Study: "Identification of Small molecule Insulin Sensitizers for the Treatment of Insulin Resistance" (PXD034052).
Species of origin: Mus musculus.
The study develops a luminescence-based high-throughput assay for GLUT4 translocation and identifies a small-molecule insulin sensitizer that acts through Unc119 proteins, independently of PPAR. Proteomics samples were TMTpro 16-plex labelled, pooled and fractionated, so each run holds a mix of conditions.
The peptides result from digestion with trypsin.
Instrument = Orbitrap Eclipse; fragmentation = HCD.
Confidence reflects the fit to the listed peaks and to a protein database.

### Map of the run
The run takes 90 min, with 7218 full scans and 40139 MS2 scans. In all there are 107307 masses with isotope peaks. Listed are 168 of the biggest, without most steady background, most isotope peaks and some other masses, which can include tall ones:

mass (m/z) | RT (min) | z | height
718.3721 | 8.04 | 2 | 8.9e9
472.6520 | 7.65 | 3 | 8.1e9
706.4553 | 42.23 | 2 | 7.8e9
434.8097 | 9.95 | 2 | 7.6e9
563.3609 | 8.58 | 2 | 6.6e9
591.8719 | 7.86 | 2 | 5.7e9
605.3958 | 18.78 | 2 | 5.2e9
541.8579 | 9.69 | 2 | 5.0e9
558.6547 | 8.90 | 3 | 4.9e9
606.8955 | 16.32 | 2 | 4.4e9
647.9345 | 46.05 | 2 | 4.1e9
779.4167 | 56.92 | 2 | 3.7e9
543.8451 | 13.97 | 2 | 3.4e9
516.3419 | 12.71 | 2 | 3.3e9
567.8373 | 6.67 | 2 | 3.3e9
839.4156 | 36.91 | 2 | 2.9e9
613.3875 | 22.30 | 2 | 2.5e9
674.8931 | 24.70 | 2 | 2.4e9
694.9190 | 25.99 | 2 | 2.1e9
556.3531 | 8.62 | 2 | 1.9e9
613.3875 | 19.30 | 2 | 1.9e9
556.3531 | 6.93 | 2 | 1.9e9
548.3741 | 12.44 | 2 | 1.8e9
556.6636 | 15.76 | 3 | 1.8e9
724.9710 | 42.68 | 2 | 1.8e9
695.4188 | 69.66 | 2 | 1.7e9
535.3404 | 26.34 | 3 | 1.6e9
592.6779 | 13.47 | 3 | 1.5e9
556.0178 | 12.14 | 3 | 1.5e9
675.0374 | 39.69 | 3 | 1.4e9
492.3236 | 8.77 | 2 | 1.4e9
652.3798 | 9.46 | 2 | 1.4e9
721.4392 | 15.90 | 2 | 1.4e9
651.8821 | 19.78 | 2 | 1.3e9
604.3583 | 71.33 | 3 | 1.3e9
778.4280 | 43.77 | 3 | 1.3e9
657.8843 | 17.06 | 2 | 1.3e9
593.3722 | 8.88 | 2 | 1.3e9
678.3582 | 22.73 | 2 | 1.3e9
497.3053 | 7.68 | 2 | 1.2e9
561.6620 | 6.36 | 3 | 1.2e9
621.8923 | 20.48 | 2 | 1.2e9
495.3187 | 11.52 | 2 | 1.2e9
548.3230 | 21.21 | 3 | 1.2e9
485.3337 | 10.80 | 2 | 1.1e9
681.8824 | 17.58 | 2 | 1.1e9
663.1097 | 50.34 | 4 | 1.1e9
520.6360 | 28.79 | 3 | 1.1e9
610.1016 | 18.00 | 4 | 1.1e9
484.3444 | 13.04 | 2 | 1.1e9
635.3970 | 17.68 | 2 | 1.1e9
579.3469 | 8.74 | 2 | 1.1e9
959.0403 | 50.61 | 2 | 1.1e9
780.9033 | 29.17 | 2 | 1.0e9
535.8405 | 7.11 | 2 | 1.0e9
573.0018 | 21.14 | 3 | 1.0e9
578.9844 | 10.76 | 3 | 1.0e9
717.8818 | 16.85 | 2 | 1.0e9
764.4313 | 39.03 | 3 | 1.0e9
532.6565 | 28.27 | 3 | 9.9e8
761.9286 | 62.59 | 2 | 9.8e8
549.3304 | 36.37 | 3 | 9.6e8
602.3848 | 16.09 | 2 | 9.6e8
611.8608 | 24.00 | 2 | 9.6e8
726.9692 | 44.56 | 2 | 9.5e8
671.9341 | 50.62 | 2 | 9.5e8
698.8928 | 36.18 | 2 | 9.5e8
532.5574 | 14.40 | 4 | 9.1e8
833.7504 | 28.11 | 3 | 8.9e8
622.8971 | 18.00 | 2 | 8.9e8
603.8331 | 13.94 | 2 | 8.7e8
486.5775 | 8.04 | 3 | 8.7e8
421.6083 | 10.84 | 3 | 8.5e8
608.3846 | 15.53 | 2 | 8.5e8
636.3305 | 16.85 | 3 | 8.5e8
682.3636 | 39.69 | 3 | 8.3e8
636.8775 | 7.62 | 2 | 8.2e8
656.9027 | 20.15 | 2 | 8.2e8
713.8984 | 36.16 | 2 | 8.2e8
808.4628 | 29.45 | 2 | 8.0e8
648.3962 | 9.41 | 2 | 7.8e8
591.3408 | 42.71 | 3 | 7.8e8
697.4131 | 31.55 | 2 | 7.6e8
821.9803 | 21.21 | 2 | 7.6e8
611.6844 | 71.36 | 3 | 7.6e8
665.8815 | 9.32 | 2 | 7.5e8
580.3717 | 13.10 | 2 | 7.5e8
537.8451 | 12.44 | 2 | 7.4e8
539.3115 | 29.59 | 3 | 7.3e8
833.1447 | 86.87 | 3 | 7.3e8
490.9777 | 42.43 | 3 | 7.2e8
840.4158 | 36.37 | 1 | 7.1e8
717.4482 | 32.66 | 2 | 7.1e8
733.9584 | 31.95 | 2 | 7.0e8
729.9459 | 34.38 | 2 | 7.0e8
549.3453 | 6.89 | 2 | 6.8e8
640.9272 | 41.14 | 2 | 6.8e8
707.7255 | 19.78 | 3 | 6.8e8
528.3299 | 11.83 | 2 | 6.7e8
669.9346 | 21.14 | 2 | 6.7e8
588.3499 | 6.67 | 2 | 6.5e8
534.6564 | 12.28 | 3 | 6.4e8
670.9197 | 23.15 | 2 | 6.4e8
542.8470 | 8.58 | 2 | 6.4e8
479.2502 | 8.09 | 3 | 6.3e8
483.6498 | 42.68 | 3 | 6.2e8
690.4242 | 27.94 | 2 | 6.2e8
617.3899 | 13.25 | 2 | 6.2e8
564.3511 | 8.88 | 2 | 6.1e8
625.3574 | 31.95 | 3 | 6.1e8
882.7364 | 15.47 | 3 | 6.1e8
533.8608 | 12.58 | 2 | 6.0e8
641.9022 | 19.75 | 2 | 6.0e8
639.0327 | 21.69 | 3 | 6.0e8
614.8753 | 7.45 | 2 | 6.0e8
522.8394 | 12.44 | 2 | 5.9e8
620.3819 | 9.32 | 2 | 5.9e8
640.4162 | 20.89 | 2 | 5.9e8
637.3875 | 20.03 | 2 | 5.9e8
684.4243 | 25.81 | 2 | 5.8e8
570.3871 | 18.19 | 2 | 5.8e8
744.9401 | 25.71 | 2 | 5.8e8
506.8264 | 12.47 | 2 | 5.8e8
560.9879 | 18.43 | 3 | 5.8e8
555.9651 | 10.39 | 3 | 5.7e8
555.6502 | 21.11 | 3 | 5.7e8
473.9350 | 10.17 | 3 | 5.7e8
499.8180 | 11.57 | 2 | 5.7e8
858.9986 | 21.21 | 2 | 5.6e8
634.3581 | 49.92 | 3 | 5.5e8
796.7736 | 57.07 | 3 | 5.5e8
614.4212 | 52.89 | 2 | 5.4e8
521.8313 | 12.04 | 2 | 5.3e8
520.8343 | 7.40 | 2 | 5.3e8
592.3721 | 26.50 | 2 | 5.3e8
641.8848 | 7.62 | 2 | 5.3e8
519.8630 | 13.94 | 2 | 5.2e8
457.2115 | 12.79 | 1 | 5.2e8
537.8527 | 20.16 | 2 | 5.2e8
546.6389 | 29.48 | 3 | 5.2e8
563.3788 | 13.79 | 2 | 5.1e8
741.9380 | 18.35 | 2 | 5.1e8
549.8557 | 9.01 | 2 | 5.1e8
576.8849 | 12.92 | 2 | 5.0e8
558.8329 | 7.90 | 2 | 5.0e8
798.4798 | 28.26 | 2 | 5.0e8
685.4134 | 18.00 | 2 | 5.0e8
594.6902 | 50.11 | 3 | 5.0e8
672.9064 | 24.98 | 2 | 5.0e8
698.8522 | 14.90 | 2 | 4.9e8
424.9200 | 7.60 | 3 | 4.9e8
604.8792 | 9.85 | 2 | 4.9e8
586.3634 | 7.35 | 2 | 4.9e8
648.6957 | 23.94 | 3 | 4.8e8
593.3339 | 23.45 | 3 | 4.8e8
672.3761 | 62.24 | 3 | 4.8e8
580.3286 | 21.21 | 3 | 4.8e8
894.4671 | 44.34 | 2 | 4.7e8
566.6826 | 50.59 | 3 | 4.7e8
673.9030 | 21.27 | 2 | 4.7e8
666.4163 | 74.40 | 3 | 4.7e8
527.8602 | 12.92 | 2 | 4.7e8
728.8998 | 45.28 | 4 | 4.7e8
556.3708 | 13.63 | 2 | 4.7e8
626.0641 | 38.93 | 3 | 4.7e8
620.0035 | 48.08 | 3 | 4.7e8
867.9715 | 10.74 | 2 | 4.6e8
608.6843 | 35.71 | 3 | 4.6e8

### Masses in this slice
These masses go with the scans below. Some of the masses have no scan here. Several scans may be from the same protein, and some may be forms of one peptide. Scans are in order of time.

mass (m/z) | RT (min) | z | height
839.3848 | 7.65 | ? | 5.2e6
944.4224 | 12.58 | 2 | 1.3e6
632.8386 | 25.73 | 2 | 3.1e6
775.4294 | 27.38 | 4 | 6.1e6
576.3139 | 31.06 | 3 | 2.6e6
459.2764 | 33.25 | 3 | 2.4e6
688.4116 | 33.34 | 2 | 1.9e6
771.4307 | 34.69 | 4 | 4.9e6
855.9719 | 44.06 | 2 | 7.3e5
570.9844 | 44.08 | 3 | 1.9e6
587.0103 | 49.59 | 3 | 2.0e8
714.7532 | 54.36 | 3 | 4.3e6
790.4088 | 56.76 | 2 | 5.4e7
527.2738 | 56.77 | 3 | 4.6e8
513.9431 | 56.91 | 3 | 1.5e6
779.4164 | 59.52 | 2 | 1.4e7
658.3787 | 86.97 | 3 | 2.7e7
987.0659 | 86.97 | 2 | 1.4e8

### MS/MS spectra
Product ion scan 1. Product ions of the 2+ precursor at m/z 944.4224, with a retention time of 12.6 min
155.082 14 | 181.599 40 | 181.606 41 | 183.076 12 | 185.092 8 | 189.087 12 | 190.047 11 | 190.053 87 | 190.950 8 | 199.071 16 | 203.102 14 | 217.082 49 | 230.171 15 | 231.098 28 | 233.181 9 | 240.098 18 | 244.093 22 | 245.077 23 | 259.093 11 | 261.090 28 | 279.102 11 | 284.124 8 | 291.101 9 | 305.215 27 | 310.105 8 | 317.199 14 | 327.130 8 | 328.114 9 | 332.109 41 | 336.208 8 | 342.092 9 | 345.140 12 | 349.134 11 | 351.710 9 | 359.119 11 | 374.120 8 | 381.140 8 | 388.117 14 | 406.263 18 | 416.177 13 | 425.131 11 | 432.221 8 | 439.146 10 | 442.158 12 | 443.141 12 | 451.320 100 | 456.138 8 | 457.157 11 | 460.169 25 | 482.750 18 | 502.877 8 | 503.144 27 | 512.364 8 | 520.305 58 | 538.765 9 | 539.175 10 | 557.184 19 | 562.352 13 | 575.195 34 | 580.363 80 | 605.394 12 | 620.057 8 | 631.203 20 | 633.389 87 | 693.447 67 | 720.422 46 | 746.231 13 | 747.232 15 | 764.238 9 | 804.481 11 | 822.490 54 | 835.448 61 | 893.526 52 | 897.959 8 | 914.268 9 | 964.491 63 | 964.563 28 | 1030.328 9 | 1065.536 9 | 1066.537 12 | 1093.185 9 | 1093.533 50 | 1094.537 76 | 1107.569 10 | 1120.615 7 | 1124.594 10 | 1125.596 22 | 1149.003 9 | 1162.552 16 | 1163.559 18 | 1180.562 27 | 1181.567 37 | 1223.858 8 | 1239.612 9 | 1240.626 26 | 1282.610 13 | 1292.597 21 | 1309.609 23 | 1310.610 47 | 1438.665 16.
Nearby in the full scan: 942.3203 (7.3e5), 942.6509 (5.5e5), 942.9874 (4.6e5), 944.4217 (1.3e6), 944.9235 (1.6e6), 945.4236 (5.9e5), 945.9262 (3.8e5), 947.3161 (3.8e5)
Peptide call: [Acetyl]-M[Oxidation]TDDQDC[Carbamidomethyl]AAELEK[TMTpro]
Probability: 99%
Explained peaks:
190.053 b1
291.101 b2
305.215 tag ion
332.109 int(TDD)
359.119 int(DDQ)
388.117 b3-18
451.320 y1
457.157 b4-64
460.169 int(TDDQ)
503.144 b4-18
562.352 y2-18
580.363 y2
631.203 b5-18
693.447 y3
746.231 b6-18
764.238 b6
804.481 y4-18
822.490 y4
893.526 y5
964.563 y6
1107.569 y7-17
1124.594 y7
1239.612 y8

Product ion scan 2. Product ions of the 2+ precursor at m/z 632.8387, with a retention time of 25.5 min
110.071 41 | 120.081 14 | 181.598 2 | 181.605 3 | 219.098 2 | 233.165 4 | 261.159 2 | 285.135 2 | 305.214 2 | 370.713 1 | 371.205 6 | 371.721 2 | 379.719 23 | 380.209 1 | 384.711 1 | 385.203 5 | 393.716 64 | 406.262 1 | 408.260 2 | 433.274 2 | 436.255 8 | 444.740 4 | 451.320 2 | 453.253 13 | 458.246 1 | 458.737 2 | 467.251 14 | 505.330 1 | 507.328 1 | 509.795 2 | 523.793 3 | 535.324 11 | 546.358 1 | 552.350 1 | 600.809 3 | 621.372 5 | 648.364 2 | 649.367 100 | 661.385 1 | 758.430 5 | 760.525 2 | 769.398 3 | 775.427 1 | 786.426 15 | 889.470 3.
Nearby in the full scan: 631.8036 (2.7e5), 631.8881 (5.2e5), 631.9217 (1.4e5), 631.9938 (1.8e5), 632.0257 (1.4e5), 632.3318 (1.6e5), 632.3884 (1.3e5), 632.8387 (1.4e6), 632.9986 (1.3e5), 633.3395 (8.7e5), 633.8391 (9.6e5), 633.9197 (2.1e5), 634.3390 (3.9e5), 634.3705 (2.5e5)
Peptide call: [TMTpro]-MVNHFIAE
Probability: 95%
Explained peaks:
110.071 Imm-H
120.081 Imm-F
219.098 y2
233.165 int(FI-28)
261.159 int(FI)
285.135 int(HF)
305.214 tag ion
384.711 b4-18(2+)
385.203 b4-17(2+)
393.716 b4(2+)
408.260 a1
436.255 b1
458.246 b5-18(2+)
458.737 b5-17(2+)
467.251 b5(2+)
507.328 a2
523.793 b6(2+)
535.324 b2
621.372 a3
649.367 b3
758.430 a4
769.398 b4-17
786.426 b4

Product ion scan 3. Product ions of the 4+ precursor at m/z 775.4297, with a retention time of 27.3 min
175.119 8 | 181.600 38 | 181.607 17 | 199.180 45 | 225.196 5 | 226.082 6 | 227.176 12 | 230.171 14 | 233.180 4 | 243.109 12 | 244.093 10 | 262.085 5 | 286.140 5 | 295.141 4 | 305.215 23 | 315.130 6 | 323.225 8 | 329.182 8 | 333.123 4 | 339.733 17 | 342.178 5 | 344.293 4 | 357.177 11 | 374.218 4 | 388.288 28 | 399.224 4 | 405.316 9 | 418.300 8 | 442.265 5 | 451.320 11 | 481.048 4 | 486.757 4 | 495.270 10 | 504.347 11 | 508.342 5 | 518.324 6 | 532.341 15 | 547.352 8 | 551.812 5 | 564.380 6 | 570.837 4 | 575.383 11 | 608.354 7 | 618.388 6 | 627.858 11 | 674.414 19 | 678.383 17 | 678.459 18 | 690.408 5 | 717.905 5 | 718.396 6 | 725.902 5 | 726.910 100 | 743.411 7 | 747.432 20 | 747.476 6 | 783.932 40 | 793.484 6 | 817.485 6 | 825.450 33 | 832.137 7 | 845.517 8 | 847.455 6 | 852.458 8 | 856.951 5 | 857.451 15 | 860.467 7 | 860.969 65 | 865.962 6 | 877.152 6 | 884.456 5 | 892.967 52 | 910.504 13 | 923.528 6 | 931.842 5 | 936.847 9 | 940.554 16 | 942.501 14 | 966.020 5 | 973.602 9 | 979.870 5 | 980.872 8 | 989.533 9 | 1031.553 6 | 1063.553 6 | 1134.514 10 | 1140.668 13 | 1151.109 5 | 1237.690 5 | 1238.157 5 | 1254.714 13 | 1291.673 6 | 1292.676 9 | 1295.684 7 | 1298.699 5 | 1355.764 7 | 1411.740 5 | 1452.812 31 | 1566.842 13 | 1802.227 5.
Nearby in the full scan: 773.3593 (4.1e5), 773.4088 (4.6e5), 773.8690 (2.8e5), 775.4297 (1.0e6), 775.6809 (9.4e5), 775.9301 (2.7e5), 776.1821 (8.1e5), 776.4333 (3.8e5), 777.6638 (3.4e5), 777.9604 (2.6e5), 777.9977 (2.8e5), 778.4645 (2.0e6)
Peptide call: LIGDAAK[TMTpro]NQVAM[Oxidation]NPTNTVFDAK[TMTpro]R
Probability: 99%
Explained peaks:
175.119 y1
199.180 a2
227.176 b2
243.109 int(NQ)
244.093 int(GDA)
262.085 int(M[Oxidation]N)
286.140 int(IGD)
305.215 tag ion
315.130 int(GDAA)
333.123 int(AM[Oxidation]N)
339.733 y3(2+)
342.178 int(NQV)
357.177 int(IGDA)
399.224 b4
504.347 int(AK[TMTpro])
547.352 int(K[TMTpro]N)
570.837 y7(2+)
575.383 int(AAK[TMTpro])
608.354 b9(2+)
618.388 int(AK[TMTpro]N)
627.858 y8(2+)
678.383 y9(2+)
678.459 y3
690.408 int(DAAK[TMTpro])
717.905 y10-18(2+)
718.396 y10-17(2+)
726.910 y10(2+)
783.932 y11(2+)
793.484 y4
825.450 y12-64(2+)
857.451 y12(2+)
860.969 y13-64(2+)
877.152 y18(3+)
884.456 y13-17(2+)
892.967 y13(2+)
910.504 y14-64(2+)
923.528 y5-17
940.554 y5
942.501 y14(2+)
973.602 b7
1031.553 y16-64(2+)
1063.553 y16(2+)
1140.668 y7
1237.690 y8-17
1254.714 y8
1355.764 y9
1452.812 y10
1566.842 y11

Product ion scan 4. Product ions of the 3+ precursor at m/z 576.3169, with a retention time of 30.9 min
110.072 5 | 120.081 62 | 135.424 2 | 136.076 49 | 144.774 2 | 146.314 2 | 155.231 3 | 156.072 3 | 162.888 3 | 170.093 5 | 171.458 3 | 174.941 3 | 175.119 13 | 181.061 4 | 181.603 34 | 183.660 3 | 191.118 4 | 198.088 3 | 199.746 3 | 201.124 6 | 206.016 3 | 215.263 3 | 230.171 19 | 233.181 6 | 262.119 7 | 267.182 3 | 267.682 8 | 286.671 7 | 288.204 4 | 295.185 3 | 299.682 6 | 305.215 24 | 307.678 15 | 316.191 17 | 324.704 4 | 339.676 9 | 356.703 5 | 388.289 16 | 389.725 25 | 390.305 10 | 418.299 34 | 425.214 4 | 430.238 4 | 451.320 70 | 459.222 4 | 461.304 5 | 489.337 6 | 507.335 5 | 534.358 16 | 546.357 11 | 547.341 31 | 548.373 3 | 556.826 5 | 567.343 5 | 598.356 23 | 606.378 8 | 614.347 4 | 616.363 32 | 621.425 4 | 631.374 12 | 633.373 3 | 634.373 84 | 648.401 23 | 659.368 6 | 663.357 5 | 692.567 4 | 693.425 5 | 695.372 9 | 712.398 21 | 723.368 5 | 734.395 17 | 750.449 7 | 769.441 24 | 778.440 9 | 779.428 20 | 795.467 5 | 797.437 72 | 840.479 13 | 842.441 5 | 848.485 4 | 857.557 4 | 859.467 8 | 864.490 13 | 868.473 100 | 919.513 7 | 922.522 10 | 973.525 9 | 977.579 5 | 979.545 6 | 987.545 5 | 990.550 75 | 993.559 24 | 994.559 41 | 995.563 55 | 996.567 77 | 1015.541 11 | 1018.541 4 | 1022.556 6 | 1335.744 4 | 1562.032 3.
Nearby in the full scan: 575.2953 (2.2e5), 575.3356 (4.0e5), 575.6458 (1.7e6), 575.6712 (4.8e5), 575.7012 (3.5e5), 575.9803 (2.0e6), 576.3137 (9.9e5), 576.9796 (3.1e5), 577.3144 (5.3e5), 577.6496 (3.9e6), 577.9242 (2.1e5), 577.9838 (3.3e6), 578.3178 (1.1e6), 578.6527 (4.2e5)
Peptide call: [TMTpro]-LESYAFNM[Oxidation]K[TMTpro]
Probability: 99%
Explained peaks:
120.081 Imm-F
136.076 Imm-Y
262.119 int(FN)
267.682 y2-64(2+)
299.682 y2(2+)
305.215 tag ion
324.704 y3-64(2+)
356.703 y3(2+)
390.305 a1
418.299 b1
430.238 y4(2+)
451.320 y1
534.358 y2-64
547.341 b2
598.356 y2
606.378 a3
616.363 b3-18
634.373 b3
648.401 y3-64
695.372 y3-17
712.398 y3
769.441 a4
779.428 b4-18
795.467 y4-64
797.437 b4
840.479 a5
842.441 y4-17
859.467 y4
868.473 b5
987.545 a6
1015.541 b6

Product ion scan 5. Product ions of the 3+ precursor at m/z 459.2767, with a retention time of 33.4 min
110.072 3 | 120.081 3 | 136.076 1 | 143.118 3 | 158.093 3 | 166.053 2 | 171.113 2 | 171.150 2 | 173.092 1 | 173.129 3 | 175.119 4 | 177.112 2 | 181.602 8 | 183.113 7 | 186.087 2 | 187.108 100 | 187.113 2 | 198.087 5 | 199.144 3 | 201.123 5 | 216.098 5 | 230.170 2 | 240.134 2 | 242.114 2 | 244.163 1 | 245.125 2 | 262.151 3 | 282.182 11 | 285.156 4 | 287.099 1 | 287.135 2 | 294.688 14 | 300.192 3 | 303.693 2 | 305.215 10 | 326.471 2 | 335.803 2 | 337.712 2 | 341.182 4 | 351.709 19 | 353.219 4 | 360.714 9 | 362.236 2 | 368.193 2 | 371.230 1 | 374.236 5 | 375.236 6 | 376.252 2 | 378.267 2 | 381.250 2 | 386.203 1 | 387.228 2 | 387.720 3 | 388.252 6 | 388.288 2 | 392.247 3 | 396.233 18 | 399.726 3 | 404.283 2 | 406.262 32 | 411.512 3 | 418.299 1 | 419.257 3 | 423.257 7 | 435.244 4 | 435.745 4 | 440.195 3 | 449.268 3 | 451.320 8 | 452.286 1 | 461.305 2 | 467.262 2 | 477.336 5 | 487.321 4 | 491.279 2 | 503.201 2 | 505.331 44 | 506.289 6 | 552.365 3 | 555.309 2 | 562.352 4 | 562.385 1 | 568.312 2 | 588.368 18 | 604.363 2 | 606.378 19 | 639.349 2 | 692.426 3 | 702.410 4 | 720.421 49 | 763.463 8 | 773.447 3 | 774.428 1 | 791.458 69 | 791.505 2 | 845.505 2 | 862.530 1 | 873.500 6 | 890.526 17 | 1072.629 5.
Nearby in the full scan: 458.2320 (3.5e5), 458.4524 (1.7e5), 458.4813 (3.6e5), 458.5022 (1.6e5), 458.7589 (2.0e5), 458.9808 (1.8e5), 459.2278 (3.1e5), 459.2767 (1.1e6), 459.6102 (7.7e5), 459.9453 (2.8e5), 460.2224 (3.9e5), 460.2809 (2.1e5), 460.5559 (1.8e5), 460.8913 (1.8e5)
Peptide call: [TMTpro]-TVTNAVVTVPA
Probability: 99%
Explained peaks:
143.118 int(AV-28)
158.093 int(NA-28)
171.113 int(AV)
171.150 int(VV-28)
173.129 int(VT-28)
183.113 int(VT-18)
186.087 int(NA)
187.108 y2
198.087 int(TN-18)
199.144 int(VV)
201.123 int(VT)
216.098 int(TN)
282.182 int(VVT-18)
285.156 int(NAV)
287.135 int(TNA)
300.192 int(VVT)
305.215 tag ion
371.230 int(AVVT)
378.267 a1
386.203 int(VTNA)
387.228 y4
406.262 b1
477.336 a2
487.321 b2-18
505.331 b2
588.368 b3-18
606.378 b3
692.426 a4
702.410 b4-18
720.421 b4
763.463 a5
773.447 b5-18
774.428 b5-17
791.458 b5
862.530 a6
873.500 b6-17
890.526 b6
1072.629 b8-18

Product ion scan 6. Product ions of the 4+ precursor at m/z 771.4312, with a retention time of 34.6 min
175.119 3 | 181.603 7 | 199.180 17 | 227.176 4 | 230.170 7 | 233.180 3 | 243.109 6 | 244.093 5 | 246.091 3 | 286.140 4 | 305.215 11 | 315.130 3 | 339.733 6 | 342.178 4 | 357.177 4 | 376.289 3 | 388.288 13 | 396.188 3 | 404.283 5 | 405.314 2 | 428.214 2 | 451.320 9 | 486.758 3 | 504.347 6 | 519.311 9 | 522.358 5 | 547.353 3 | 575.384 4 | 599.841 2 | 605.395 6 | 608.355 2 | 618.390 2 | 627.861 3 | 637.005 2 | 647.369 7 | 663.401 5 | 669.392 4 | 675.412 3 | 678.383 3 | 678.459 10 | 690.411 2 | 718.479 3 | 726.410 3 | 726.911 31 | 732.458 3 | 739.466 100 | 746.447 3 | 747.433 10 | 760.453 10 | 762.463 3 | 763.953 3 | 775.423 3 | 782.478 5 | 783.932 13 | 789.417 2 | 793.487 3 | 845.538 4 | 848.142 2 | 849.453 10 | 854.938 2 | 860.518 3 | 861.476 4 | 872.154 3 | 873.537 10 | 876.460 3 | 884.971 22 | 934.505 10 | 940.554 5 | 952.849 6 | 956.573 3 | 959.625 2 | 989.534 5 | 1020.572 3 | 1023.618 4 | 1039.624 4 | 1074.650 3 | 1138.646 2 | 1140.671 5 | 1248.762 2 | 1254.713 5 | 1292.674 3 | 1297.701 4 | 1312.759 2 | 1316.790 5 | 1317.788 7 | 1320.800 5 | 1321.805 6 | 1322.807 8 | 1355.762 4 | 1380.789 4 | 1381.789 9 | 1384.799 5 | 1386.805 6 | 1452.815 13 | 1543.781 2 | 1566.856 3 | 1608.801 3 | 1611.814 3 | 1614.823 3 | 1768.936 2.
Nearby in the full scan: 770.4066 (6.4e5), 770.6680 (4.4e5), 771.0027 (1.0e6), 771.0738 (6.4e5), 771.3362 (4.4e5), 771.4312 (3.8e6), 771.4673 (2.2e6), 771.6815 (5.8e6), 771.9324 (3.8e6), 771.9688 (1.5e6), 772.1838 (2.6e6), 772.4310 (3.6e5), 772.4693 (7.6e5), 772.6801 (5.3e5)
Compared with scan 3, the neutral mass is about 15.99 Da lighter. Shared peaks include that scan's y8, y8(2+), y9, y9(2+), y10, y10(2+), y11 and y11(2+). Moved by the same mass, divided by the ion's charge: that scan's y12(2+) to 849.453, y13(2+) to 884.971, y14(2+) to 934.505.
Peptide call: LIGDAAK[TMTpro]NQVAMNPTNTVFDAK[TMTpro]R
Probability: 99%
Explained peaks:
175.119 y1
199.180 a2
227.176 b2
244.093 int(GDA)
286.140 int(IGD)
305.215 tag ion
315.130 int(GDAA)
339.733 y3(2+)
342.178 int(NQV)
357.177 int(IGDA)
575.384 int(AAK[TMTpro])
599.841 b9-17(2+)
608.355 b9(2+)
618.390 int(AK[TMTpro]N)
627.861 y8(2+)
675.412 int(K[TMTpro]NQ)
678.383 y9(2+)
678.459 y3
690.411 int(DAAK[TMTpro])
726.911 y10(2+)
746.447 int(AK[TMTpro]NQ)
775.423 y11-17(2+)
783.932 y11(2+)
793.487 y4
848.142 y17(3+)
849.453 y12(2+)
876.460 y13-17(2+)
884.971 y13(2+)
934.505 y14(2+)
940.554 y5
952.849 y21(3+)
956.573 b7-17
989.534 y15-18(2+)
1039.624 y6
1140.671 y7
1254.713 y8
1355.762 y9
1452.815 y10
1566.856 y11
1768.936 y13

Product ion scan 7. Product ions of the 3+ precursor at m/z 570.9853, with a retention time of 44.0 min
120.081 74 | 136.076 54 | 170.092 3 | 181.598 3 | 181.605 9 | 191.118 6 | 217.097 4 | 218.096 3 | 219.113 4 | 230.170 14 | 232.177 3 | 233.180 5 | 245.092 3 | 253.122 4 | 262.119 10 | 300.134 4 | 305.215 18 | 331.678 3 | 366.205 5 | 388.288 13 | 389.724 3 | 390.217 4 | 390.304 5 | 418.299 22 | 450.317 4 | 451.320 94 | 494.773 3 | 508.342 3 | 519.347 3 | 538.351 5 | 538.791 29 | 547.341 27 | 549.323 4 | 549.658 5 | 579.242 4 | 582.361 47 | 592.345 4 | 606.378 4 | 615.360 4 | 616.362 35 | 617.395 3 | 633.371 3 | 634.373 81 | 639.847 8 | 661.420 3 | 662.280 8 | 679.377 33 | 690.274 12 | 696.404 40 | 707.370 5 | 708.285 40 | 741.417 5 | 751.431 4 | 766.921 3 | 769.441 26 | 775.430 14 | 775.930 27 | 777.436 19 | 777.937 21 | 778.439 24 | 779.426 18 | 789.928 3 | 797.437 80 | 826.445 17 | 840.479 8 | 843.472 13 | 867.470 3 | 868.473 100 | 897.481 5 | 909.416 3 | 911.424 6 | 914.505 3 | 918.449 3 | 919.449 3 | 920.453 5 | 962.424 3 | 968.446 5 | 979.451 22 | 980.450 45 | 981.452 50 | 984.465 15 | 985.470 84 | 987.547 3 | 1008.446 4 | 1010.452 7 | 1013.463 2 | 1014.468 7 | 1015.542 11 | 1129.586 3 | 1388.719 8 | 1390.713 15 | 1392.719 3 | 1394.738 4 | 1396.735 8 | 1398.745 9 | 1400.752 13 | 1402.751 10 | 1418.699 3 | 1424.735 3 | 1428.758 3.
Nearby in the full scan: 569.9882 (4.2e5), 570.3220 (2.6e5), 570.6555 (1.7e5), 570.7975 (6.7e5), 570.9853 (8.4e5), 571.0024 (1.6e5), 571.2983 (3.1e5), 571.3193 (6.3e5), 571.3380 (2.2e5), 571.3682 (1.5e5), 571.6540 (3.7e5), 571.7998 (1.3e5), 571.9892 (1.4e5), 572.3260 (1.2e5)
Against scan 4, the neutral mass is about 15.99 Da lighter. The peaks in common include scan 4's b1, b2, b3, b4, b5, b6 and y1. Moved by the same mass: scan 4's y2 to 582.361, y3 to 696.404, y4 to 843.472.
Peptide call: [TMTpro]-LESYAFNMK[TMTpro]
Probability: 99%
Explained peaks:
120.081 Imm-F
136.076 Imm-Y
191.118 int(AF-28)
219.113 int(AF)
262.119 int(FN)
305.215 tag ion
390.304 a1
418.299 b1
451.320 y1
519.347 a2
547.341 b2
582.361 y2
606.378 a3
616.362 b3-18
634.373 b3
679.377 y3-17
696.404 y3
769.441 a4
779.426 b4-18
797.437 b4
826.445 y4-17
840.479 a5
843.472 y4
868.473 b5
897.481 y5-17
914.505 y5
987.547 a6
1015.542 b6
1129.586 b7

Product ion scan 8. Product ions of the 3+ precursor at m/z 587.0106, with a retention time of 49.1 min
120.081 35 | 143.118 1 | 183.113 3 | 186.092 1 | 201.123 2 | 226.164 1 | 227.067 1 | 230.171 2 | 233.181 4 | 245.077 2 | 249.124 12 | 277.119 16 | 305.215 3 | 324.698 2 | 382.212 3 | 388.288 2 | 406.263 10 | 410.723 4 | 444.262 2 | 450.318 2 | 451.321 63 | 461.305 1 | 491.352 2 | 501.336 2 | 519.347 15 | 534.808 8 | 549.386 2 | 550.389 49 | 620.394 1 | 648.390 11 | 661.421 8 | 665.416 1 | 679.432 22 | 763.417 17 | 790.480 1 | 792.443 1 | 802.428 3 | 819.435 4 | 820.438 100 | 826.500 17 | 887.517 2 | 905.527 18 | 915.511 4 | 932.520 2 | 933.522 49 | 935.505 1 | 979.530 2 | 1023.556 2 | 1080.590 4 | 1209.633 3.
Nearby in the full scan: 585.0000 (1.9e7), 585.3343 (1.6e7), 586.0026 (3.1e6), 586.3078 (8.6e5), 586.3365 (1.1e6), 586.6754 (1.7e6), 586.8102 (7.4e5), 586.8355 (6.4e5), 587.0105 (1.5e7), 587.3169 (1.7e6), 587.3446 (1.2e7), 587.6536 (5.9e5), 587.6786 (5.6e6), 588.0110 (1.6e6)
Peptide call: [TMTpro]-TIEDGIFEVK[TMTpro]
Probability: 99%
Explained peaks:
120.081 Imm-F
226.164 y1(2+)
227.067 int(ED-18)
245.077 int(ED)
249.124 int(FE-28)
277.119 int(FE)
305.215 tag ion
406.263 b1
451.321 y1
491.352 a2
501.336 b2-18
519.347 b2
550.389 y2
620.394 a3
648.390 b3
661.421 y3-18
679.432 y3
763.417 b4
792.443 a5
802.428 b5-18
820.438 b5
826.500 y4
905.527 a6
915.511 b6-18
933.522 b6
1080.590 b7
1209.633 b8

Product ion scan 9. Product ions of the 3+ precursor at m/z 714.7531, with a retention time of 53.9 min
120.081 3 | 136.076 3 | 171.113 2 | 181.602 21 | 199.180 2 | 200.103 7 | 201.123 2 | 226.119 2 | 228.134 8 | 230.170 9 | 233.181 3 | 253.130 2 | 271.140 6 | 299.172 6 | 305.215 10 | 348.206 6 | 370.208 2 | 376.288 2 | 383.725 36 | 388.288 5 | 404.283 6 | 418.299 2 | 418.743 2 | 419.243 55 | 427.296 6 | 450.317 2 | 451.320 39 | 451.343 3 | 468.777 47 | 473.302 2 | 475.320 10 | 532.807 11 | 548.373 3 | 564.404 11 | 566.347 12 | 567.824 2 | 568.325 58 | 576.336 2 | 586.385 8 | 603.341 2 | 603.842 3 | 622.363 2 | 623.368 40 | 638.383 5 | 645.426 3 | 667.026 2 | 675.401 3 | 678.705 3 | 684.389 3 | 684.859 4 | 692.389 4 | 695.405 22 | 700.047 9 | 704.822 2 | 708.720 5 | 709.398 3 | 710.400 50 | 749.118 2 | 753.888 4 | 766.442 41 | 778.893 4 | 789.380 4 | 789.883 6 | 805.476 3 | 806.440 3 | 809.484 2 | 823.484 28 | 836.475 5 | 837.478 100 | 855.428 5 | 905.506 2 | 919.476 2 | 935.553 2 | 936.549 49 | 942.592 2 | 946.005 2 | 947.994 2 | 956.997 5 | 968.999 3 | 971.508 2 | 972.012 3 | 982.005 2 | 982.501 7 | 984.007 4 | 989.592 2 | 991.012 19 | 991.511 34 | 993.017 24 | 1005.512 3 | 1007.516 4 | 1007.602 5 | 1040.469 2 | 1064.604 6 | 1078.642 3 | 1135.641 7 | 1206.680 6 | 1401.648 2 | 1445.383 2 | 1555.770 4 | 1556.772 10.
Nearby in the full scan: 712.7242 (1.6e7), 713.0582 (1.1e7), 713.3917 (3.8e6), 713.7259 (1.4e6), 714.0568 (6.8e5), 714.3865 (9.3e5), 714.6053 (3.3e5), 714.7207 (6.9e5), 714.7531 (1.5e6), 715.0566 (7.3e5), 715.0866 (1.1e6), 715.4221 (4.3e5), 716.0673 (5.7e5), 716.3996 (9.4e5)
Peptide call: [TMTpro]-VAYGAAVQAAILSGDK[TMTpro]
Probability: 99%
Explained peaks:
136.076 Imm-Y
171.113 int(AV)
200.103 int(QA)
201.123 int(LS)
228.134 int(VQ)
271.140 int(QAA)
299.172 int(AVQ)
305.215 tag ion
370.208 int(AAVQ)
376.288 a1
404.283 b1
451.320 y1
475.320 b2
566.347 y2
623.368 y3
638.383 b3
692.389 y4-18
695.405 b4
710.400 y4
766.442 b5
805.476 y5-18
809.484 a6
823.484 y5
837.478 b6
936.549 b7
989.592 y7-18
1007.602 y7
1064.604 b8
1078.642 y8
1135.641 b9
1206.680 b10

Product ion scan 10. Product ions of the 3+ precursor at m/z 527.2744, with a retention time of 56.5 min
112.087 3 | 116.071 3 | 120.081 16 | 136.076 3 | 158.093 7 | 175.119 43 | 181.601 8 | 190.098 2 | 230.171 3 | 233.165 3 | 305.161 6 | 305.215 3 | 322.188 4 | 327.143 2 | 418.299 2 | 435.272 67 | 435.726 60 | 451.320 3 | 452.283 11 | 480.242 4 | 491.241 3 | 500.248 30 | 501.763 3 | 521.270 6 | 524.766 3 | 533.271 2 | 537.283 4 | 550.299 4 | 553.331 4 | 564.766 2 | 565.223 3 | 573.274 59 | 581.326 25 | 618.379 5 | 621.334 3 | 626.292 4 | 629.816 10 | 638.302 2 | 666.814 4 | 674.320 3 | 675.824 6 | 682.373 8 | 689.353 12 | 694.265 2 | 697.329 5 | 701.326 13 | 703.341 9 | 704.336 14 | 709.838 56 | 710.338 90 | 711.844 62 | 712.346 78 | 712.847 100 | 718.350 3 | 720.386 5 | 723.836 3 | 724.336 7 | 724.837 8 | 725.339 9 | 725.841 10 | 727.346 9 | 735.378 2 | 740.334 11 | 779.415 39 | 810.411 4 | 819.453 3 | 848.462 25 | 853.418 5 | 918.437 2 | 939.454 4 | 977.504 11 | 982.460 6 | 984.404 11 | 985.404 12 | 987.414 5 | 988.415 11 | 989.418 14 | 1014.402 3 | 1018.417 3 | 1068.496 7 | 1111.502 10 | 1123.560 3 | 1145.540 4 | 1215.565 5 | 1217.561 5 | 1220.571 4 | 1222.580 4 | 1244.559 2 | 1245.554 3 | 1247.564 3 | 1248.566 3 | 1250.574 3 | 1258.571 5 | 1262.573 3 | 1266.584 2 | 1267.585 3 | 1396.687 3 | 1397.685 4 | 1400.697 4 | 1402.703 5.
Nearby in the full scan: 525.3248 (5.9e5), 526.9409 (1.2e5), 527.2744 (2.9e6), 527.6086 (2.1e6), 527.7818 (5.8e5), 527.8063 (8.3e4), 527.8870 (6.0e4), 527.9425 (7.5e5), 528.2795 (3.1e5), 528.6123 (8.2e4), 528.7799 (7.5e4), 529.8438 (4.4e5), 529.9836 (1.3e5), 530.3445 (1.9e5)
Peptide call: [TMTpro]-FEELNADLFR + a sodium ion in place of a proton (+21.982 Da) (site open)
Probability: 90%
Explained peaks:
112.087 Imm-R-17
120.081 Imm-F
158.093 y1-17
175.119 y1
305.161 y2-17
305.215 tag ion
322.188 y2
435.272 y3
452.283 b1
491.241 y8-18(2+)
500.248 y8(2+)
521.270 precursor-18(3+)
533.271 y4-17
550.299 y4
553.331 a2
564.766 y9(2+)
581.326 b2
621.334 y5
718.350 y6-17
735.378 y6
848.462 y7
982.460 y8-17
1111.502 y9-17
1145.540 b7

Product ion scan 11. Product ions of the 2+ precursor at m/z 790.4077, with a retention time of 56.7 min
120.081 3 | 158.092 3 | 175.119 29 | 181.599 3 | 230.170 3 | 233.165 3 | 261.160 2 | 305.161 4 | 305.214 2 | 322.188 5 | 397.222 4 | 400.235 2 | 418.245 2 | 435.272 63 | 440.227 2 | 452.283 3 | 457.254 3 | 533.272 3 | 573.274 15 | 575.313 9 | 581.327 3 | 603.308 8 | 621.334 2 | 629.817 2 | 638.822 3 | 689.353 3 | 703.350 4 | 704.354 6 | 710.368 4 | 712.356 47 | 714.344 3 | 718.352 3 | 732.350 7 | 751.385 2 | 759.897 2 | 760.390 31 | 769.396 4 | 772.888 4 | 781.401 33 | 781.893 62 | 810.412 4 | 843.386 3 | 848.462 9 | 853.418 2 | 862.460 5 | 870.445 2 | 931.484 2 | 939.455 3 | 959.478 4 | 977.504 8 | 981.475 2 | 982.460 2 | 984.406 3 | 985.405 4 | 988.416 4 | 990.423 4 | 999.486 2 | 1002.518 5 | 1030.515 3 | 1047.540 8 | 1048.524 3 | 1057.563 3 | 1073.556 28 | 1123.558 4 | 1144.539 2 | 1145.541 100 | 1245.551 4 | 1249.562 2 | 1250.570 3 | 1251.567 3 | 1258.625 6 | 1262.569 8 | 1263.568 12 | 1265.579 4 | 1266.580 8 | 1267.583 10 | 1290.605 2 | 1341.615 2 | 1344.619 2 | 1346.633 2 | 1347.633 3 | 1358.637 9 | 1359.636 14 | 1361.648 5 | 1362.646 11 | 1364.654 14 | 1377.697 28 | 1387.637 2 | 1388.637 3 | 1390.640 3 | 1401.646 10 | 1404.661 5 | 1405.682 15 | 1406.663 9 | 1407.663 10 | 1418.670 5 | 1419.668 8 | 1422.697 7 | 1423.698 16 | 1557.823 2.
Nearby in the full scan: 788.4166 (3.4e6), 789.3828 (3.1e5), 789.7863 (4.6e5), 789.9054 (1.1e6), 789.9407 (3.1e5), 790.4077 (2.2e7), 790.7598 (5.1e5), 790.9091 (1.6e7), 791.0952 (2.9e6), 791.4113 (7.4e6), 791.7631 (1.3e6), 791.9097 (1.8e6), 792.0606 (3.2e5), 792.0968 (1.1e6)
Same neutral mass as scan 10, in a different charge state and at about the same time. A modification may sit on another residue here, which would move the fragments between the two sites. The peaks in common include scan 10's b1, b7, y1, y2, y3, y5 and y7.
Peptide call: [TMTpro]-FEELNADLFR with a sodium ion in place of a proton (+21.982 Da) (unlocalised)
Probability: 90%
Explained peaks:
120.081 Imm-F
158.092 y1-17
175.119 y1
233.165 int(LF-28)
261.160 int(LF)
305.161 y2-17
305.214 tag ion
322.188 y2
418.245 y3-17
435.272 y3
452.283 b1
533.272 y4-17
575.313 a2
603.308 b2
621.334 y5
704.354 a3
714.344 b3-18
718.352 y6-17
732.350 b3
781.401 precursor-18(2+)
781.893 precursor-17(2+)
848.462 y7
931.484 a5
959.478 b5
977.504 y8
1002.518 a6
1030.515 b6
1145.541 b7
1258.625 b8
1377.697 a9
1405.682 b9

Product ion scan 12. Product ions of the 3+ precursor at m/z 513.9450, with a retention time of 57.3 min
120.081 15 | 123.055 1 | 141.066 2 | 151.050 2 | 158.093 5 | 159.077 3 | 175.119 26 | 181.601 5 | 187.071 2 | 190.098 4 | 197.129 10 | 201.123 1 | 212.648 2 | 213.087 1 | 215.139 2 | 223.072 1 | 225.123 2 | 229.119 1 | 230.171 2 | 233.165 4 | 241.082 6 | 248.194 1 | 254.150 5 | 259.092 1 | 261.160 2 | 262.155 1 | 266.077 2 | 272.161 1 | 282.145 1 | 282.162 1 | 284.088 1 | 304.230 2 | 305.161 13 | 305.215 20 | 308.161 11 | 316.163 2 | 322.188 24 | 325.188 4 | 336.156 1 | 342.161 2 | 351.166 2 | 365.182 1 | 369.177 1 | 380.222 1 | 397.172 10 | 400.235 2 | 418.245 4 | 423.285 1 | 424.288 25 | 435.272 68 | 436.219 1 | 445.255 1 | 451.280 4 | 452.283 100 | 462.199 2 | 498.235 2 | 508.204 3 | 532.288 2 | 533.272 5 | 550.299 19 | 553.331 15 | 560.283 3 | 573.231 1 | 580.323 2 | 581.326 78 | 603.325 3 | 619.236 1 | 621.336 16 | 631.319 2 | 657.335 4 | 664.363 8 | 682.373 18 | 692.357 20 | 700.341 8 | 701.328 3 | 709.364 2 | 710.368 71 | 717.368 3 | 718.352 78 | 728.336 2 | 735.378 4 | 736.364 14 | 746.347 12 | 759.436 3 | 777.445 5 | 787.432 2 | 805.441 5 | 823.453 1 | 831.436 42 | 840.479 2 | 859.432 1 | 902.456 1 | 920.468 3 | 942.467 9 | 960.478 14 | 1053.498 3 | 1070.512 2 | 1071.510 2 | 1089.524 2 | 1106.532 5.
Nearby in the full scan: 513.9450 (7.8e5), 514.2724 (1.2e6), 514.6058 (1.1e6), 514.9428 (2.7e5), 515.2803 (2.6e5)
Peptide call: not identified

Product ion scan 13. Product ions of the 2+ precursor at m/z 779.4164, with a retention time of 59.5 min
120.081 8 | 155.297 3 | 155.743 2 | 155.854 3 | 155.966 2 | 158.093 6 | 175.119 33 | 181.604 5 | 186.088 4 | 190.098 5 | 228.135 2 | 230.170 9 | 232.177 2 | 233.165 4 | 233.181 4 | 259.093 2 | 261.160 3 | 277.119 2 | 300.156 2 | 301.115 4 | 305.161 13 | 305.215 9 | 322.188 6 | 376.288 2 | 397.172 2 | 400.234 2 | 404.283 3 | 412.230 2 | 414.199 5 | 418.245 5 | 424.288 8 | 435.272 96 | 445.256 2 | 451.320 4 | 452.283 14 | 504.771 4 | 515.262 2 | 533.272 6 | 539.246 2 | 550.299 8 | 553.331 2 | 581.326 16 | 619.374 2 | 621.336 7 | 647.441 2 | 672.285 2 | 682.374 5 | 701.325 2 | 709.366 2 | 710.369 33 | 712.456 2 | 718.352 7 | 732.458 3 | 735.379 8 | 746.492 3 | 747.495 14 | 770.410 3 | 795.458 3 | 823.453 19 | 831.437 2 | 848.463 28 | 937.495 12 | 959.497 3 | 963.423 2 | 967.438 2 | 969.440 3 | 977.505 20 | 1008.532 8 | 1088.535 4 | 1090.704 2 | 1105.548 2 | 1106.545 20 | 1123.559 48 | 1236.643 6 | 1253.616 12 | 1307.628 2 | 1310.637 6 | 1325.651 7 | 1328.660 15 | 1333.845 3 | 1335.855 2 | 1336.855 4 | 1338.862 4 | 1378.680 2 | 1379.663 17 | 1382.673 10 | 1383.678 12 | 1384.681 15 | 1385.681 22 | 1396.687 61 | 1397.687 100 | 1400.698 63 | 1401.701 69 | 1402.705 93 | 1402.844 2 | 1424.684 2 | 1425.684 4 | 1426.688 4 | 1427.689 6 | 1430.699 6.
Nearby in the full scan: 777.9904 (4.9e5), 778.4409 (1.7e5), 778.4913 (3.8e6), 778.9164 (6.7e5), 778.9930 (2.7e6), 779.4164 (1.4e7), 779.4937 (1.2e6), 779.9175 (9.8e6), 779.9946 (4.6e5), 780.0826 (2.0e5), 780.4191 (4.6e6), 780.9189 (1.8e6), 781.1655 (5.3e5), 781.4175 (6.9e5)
Against scan 11, this peptide measures about 21.98 Da lighter. The peaks in common include that scan's b1, y1, y2, y3, y5, y7 and y8. Moved by the same mass: scan 11's b2 to 581.326, b3 to 710.369, b5 to 937.495, b6 to 1008.532, b7 to 1123.559.
Peptide call: [TMTpro]-FEELNADLFR
Probability: 99%
Explained peaks:
120.081 Imm-F
158.093 y1-17
175.119 y1
186.088 int(NA)
228.135 int(LN)
233.165 int(LF-28)
259.093 int(EE)
261.160 int(LF)
300.156 int(ADL)
301.115 int(NAD)
305.161 y2-17
305.215 tag ion
322.188 y2
414.199 int(LNAD)
418.245 y3-17
424.288 a1
435.272 y3
452.283 b1
533.272 y4-17
550.299 y4
553.331 a2
581.326 b2
621.336 y5
682.374 a3
710.369 b3
718.352 y6-17
735.379 y6
770.410 precursor-18(2+)
795.458 a4
823.453 b4
831.437 y7-17
848.463 y7
937.495 b5
959.497 y8-18
977.505 y8
1008.532 b6
1088.535 y9-18
1105.548 b7-18
1106.545 y9
1123.559 b7
1236.643 b8

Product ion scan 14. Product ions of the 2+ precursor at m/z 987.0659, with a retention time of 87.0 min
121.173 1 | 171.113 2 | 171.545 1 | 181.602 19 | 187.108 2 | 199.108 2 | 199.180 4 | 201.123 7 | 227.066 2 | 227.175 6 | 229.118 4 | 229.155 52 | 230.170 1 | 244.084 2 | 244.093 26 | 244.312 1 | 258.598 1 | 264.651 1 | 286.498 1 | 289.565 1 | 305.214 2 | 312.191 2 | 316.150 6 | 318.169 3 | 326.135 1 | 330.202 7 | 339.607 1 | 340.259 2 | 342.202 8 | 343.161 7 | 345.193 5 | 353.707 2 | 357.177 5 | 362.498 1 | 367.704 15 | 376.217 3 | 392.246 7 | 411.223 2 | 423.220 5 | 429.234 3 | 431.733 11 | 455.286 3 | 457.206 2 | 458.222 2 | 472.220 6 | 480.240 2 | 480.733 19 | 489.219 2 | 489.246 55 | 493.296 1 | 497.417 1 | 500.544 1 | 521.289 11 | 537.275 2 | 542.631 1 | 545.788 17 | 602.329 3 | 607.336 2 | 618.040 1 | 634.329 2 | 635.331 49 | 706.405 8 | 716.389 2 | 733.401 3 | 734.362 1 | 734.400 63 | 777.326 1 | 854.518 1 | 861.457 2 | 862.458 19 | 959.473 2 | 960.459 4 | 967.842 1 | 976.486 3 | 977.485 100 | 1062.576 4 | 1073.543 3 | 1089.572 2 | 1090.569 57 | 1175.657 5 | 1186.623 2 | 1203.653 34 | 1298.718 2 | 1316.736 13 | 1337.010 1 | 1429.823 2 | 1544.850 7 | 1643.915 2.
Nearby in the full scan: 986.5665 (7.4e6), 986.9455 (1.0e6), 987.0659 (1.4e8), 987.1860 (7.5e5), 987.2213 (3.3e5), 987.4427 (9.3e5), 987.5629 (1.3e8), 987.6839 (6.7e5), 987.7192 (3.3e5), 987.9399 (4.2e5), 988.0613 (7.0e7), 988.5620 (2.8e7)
Peptide call: [TMTpro]-SENVQDLLLLDVTPL
Probability: 99%
Explained peaks:
171.113 int(TP-28)
199.108 int(TP)
199.180 int(LL-28)
201.123 int(VT)
227.175 int(LL)
229.118 int(DL)
229.155 y2
244.093 int(EN)
305.214 tag ion
312.191 y3-18
316.150 int(DVT)
330.202 y3
340.259 int(LLL)
342.202 int(DLL)
343.161 int(ENV)
357.177 int(QDL)
392.246 b1
429.234 int(LDVT)
455.286 int(DLLL)
457.206 int(NVQD)
493.296 a2
521.289 b2
607.336 a3
635.331 b3
706.405 a4
716.389 b4-18
734.400 b4
862.458 b5
959.473 b6-18
960.459 b6-17
977.485 b6
1062.576 a7
1073.543 b7-17
1090.569 b7
1175.657 a8
1186.623 b8-17
1203.653 b8
1298.718 b9-18
1316.736 b9
1429.823 b10
1544.850 b11
1643.915 b12

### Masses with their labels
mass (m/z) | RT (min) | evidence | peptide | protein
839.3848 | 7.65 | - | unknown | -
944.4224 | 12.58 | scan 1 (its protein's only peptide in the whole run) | [Acetyl]-M[Oxidation]TDDQDC[Carbamidomethyl]AAELEK[TMTpro] | Casp7 (rests on one peptide)
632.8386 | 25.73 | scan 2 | [TMTpro]-MVNHFIAE | Hspa8
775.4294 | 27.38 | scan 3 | LIGDAAK[TMTpro]NQVAM[Oxidation]NPTNTVFDAK[TMTpro]R | Hspa8
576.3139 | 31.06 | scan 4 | [TMTpro]-LESYAFNM[Oxidation]K[TMTpro] | Hspa8 (or a close relative)
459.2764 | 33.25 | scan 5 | [TMTpro]-TVTNAVVTVPA | Hspa8
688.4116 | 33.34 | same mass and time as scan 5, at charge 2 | [TMTpro]-TVTNAVVTVPA | Hspa8
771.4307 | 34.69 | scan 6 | LIGDAAK[TMTpro]NQVAMNPTNTVFDAK[TMTpro]R | Hspa8
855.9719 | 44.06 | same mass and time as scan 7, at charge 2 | [TMTpro]-LESYAFNMK[TMTpro] | Hspa8 (or a close relative)
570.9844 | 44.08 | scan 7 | [TMTpro]-LESYAFNMK[TMTpro] | Hspa8 (or a close relative)
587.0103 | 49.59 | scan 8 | [TMTpro]-TIEDGIFEVK[TMTpro] | Hspa8 (or a close relative)
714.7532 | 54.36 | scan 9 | [TMTpro]-VAYGAAVQAAILSGDK[TMTpro] | Hspa8
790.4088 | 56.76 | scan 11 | [TMTpro]-FEELNADLFR and a sodium ion in place of a proton (+21.982 Da), position not fixed by the fragments | Hspa8 (or a close relative)
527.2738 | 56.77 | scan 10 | [TMTpro]-FEELNADLFR + a sodium ion in place of a proton (+21.982 Da) (site open) | Hspa8 (or a close relative)
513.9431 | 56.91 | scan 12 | unknown | -
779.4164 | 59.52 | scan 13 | [TMTpro]-FEELNADLFR | Hspa8 (or a close relative)
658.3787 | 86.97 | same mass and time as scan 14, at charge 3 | [TMTpro]-SENVQDLLLLDVTPL | Hspa8 (or a close relative)
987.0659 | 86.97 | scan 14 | [TMTpro]-SENVQDLLLLDVTPL | Hspa8 (or a close relative)

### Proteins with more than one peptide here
- Scans 2, 3, 4, 5, 6, 7, 8, 9, 10, 11, 13 and 14: 8 peptides of Heat shock cognate 71 kDa protein (Hspa8, P63017). These scans cover residues 50-72, 138-148, 211-220, 237-244, 302-311, 369-399 and 542-550 of its 646 residues. 4 of the peptides could also come from a close relative.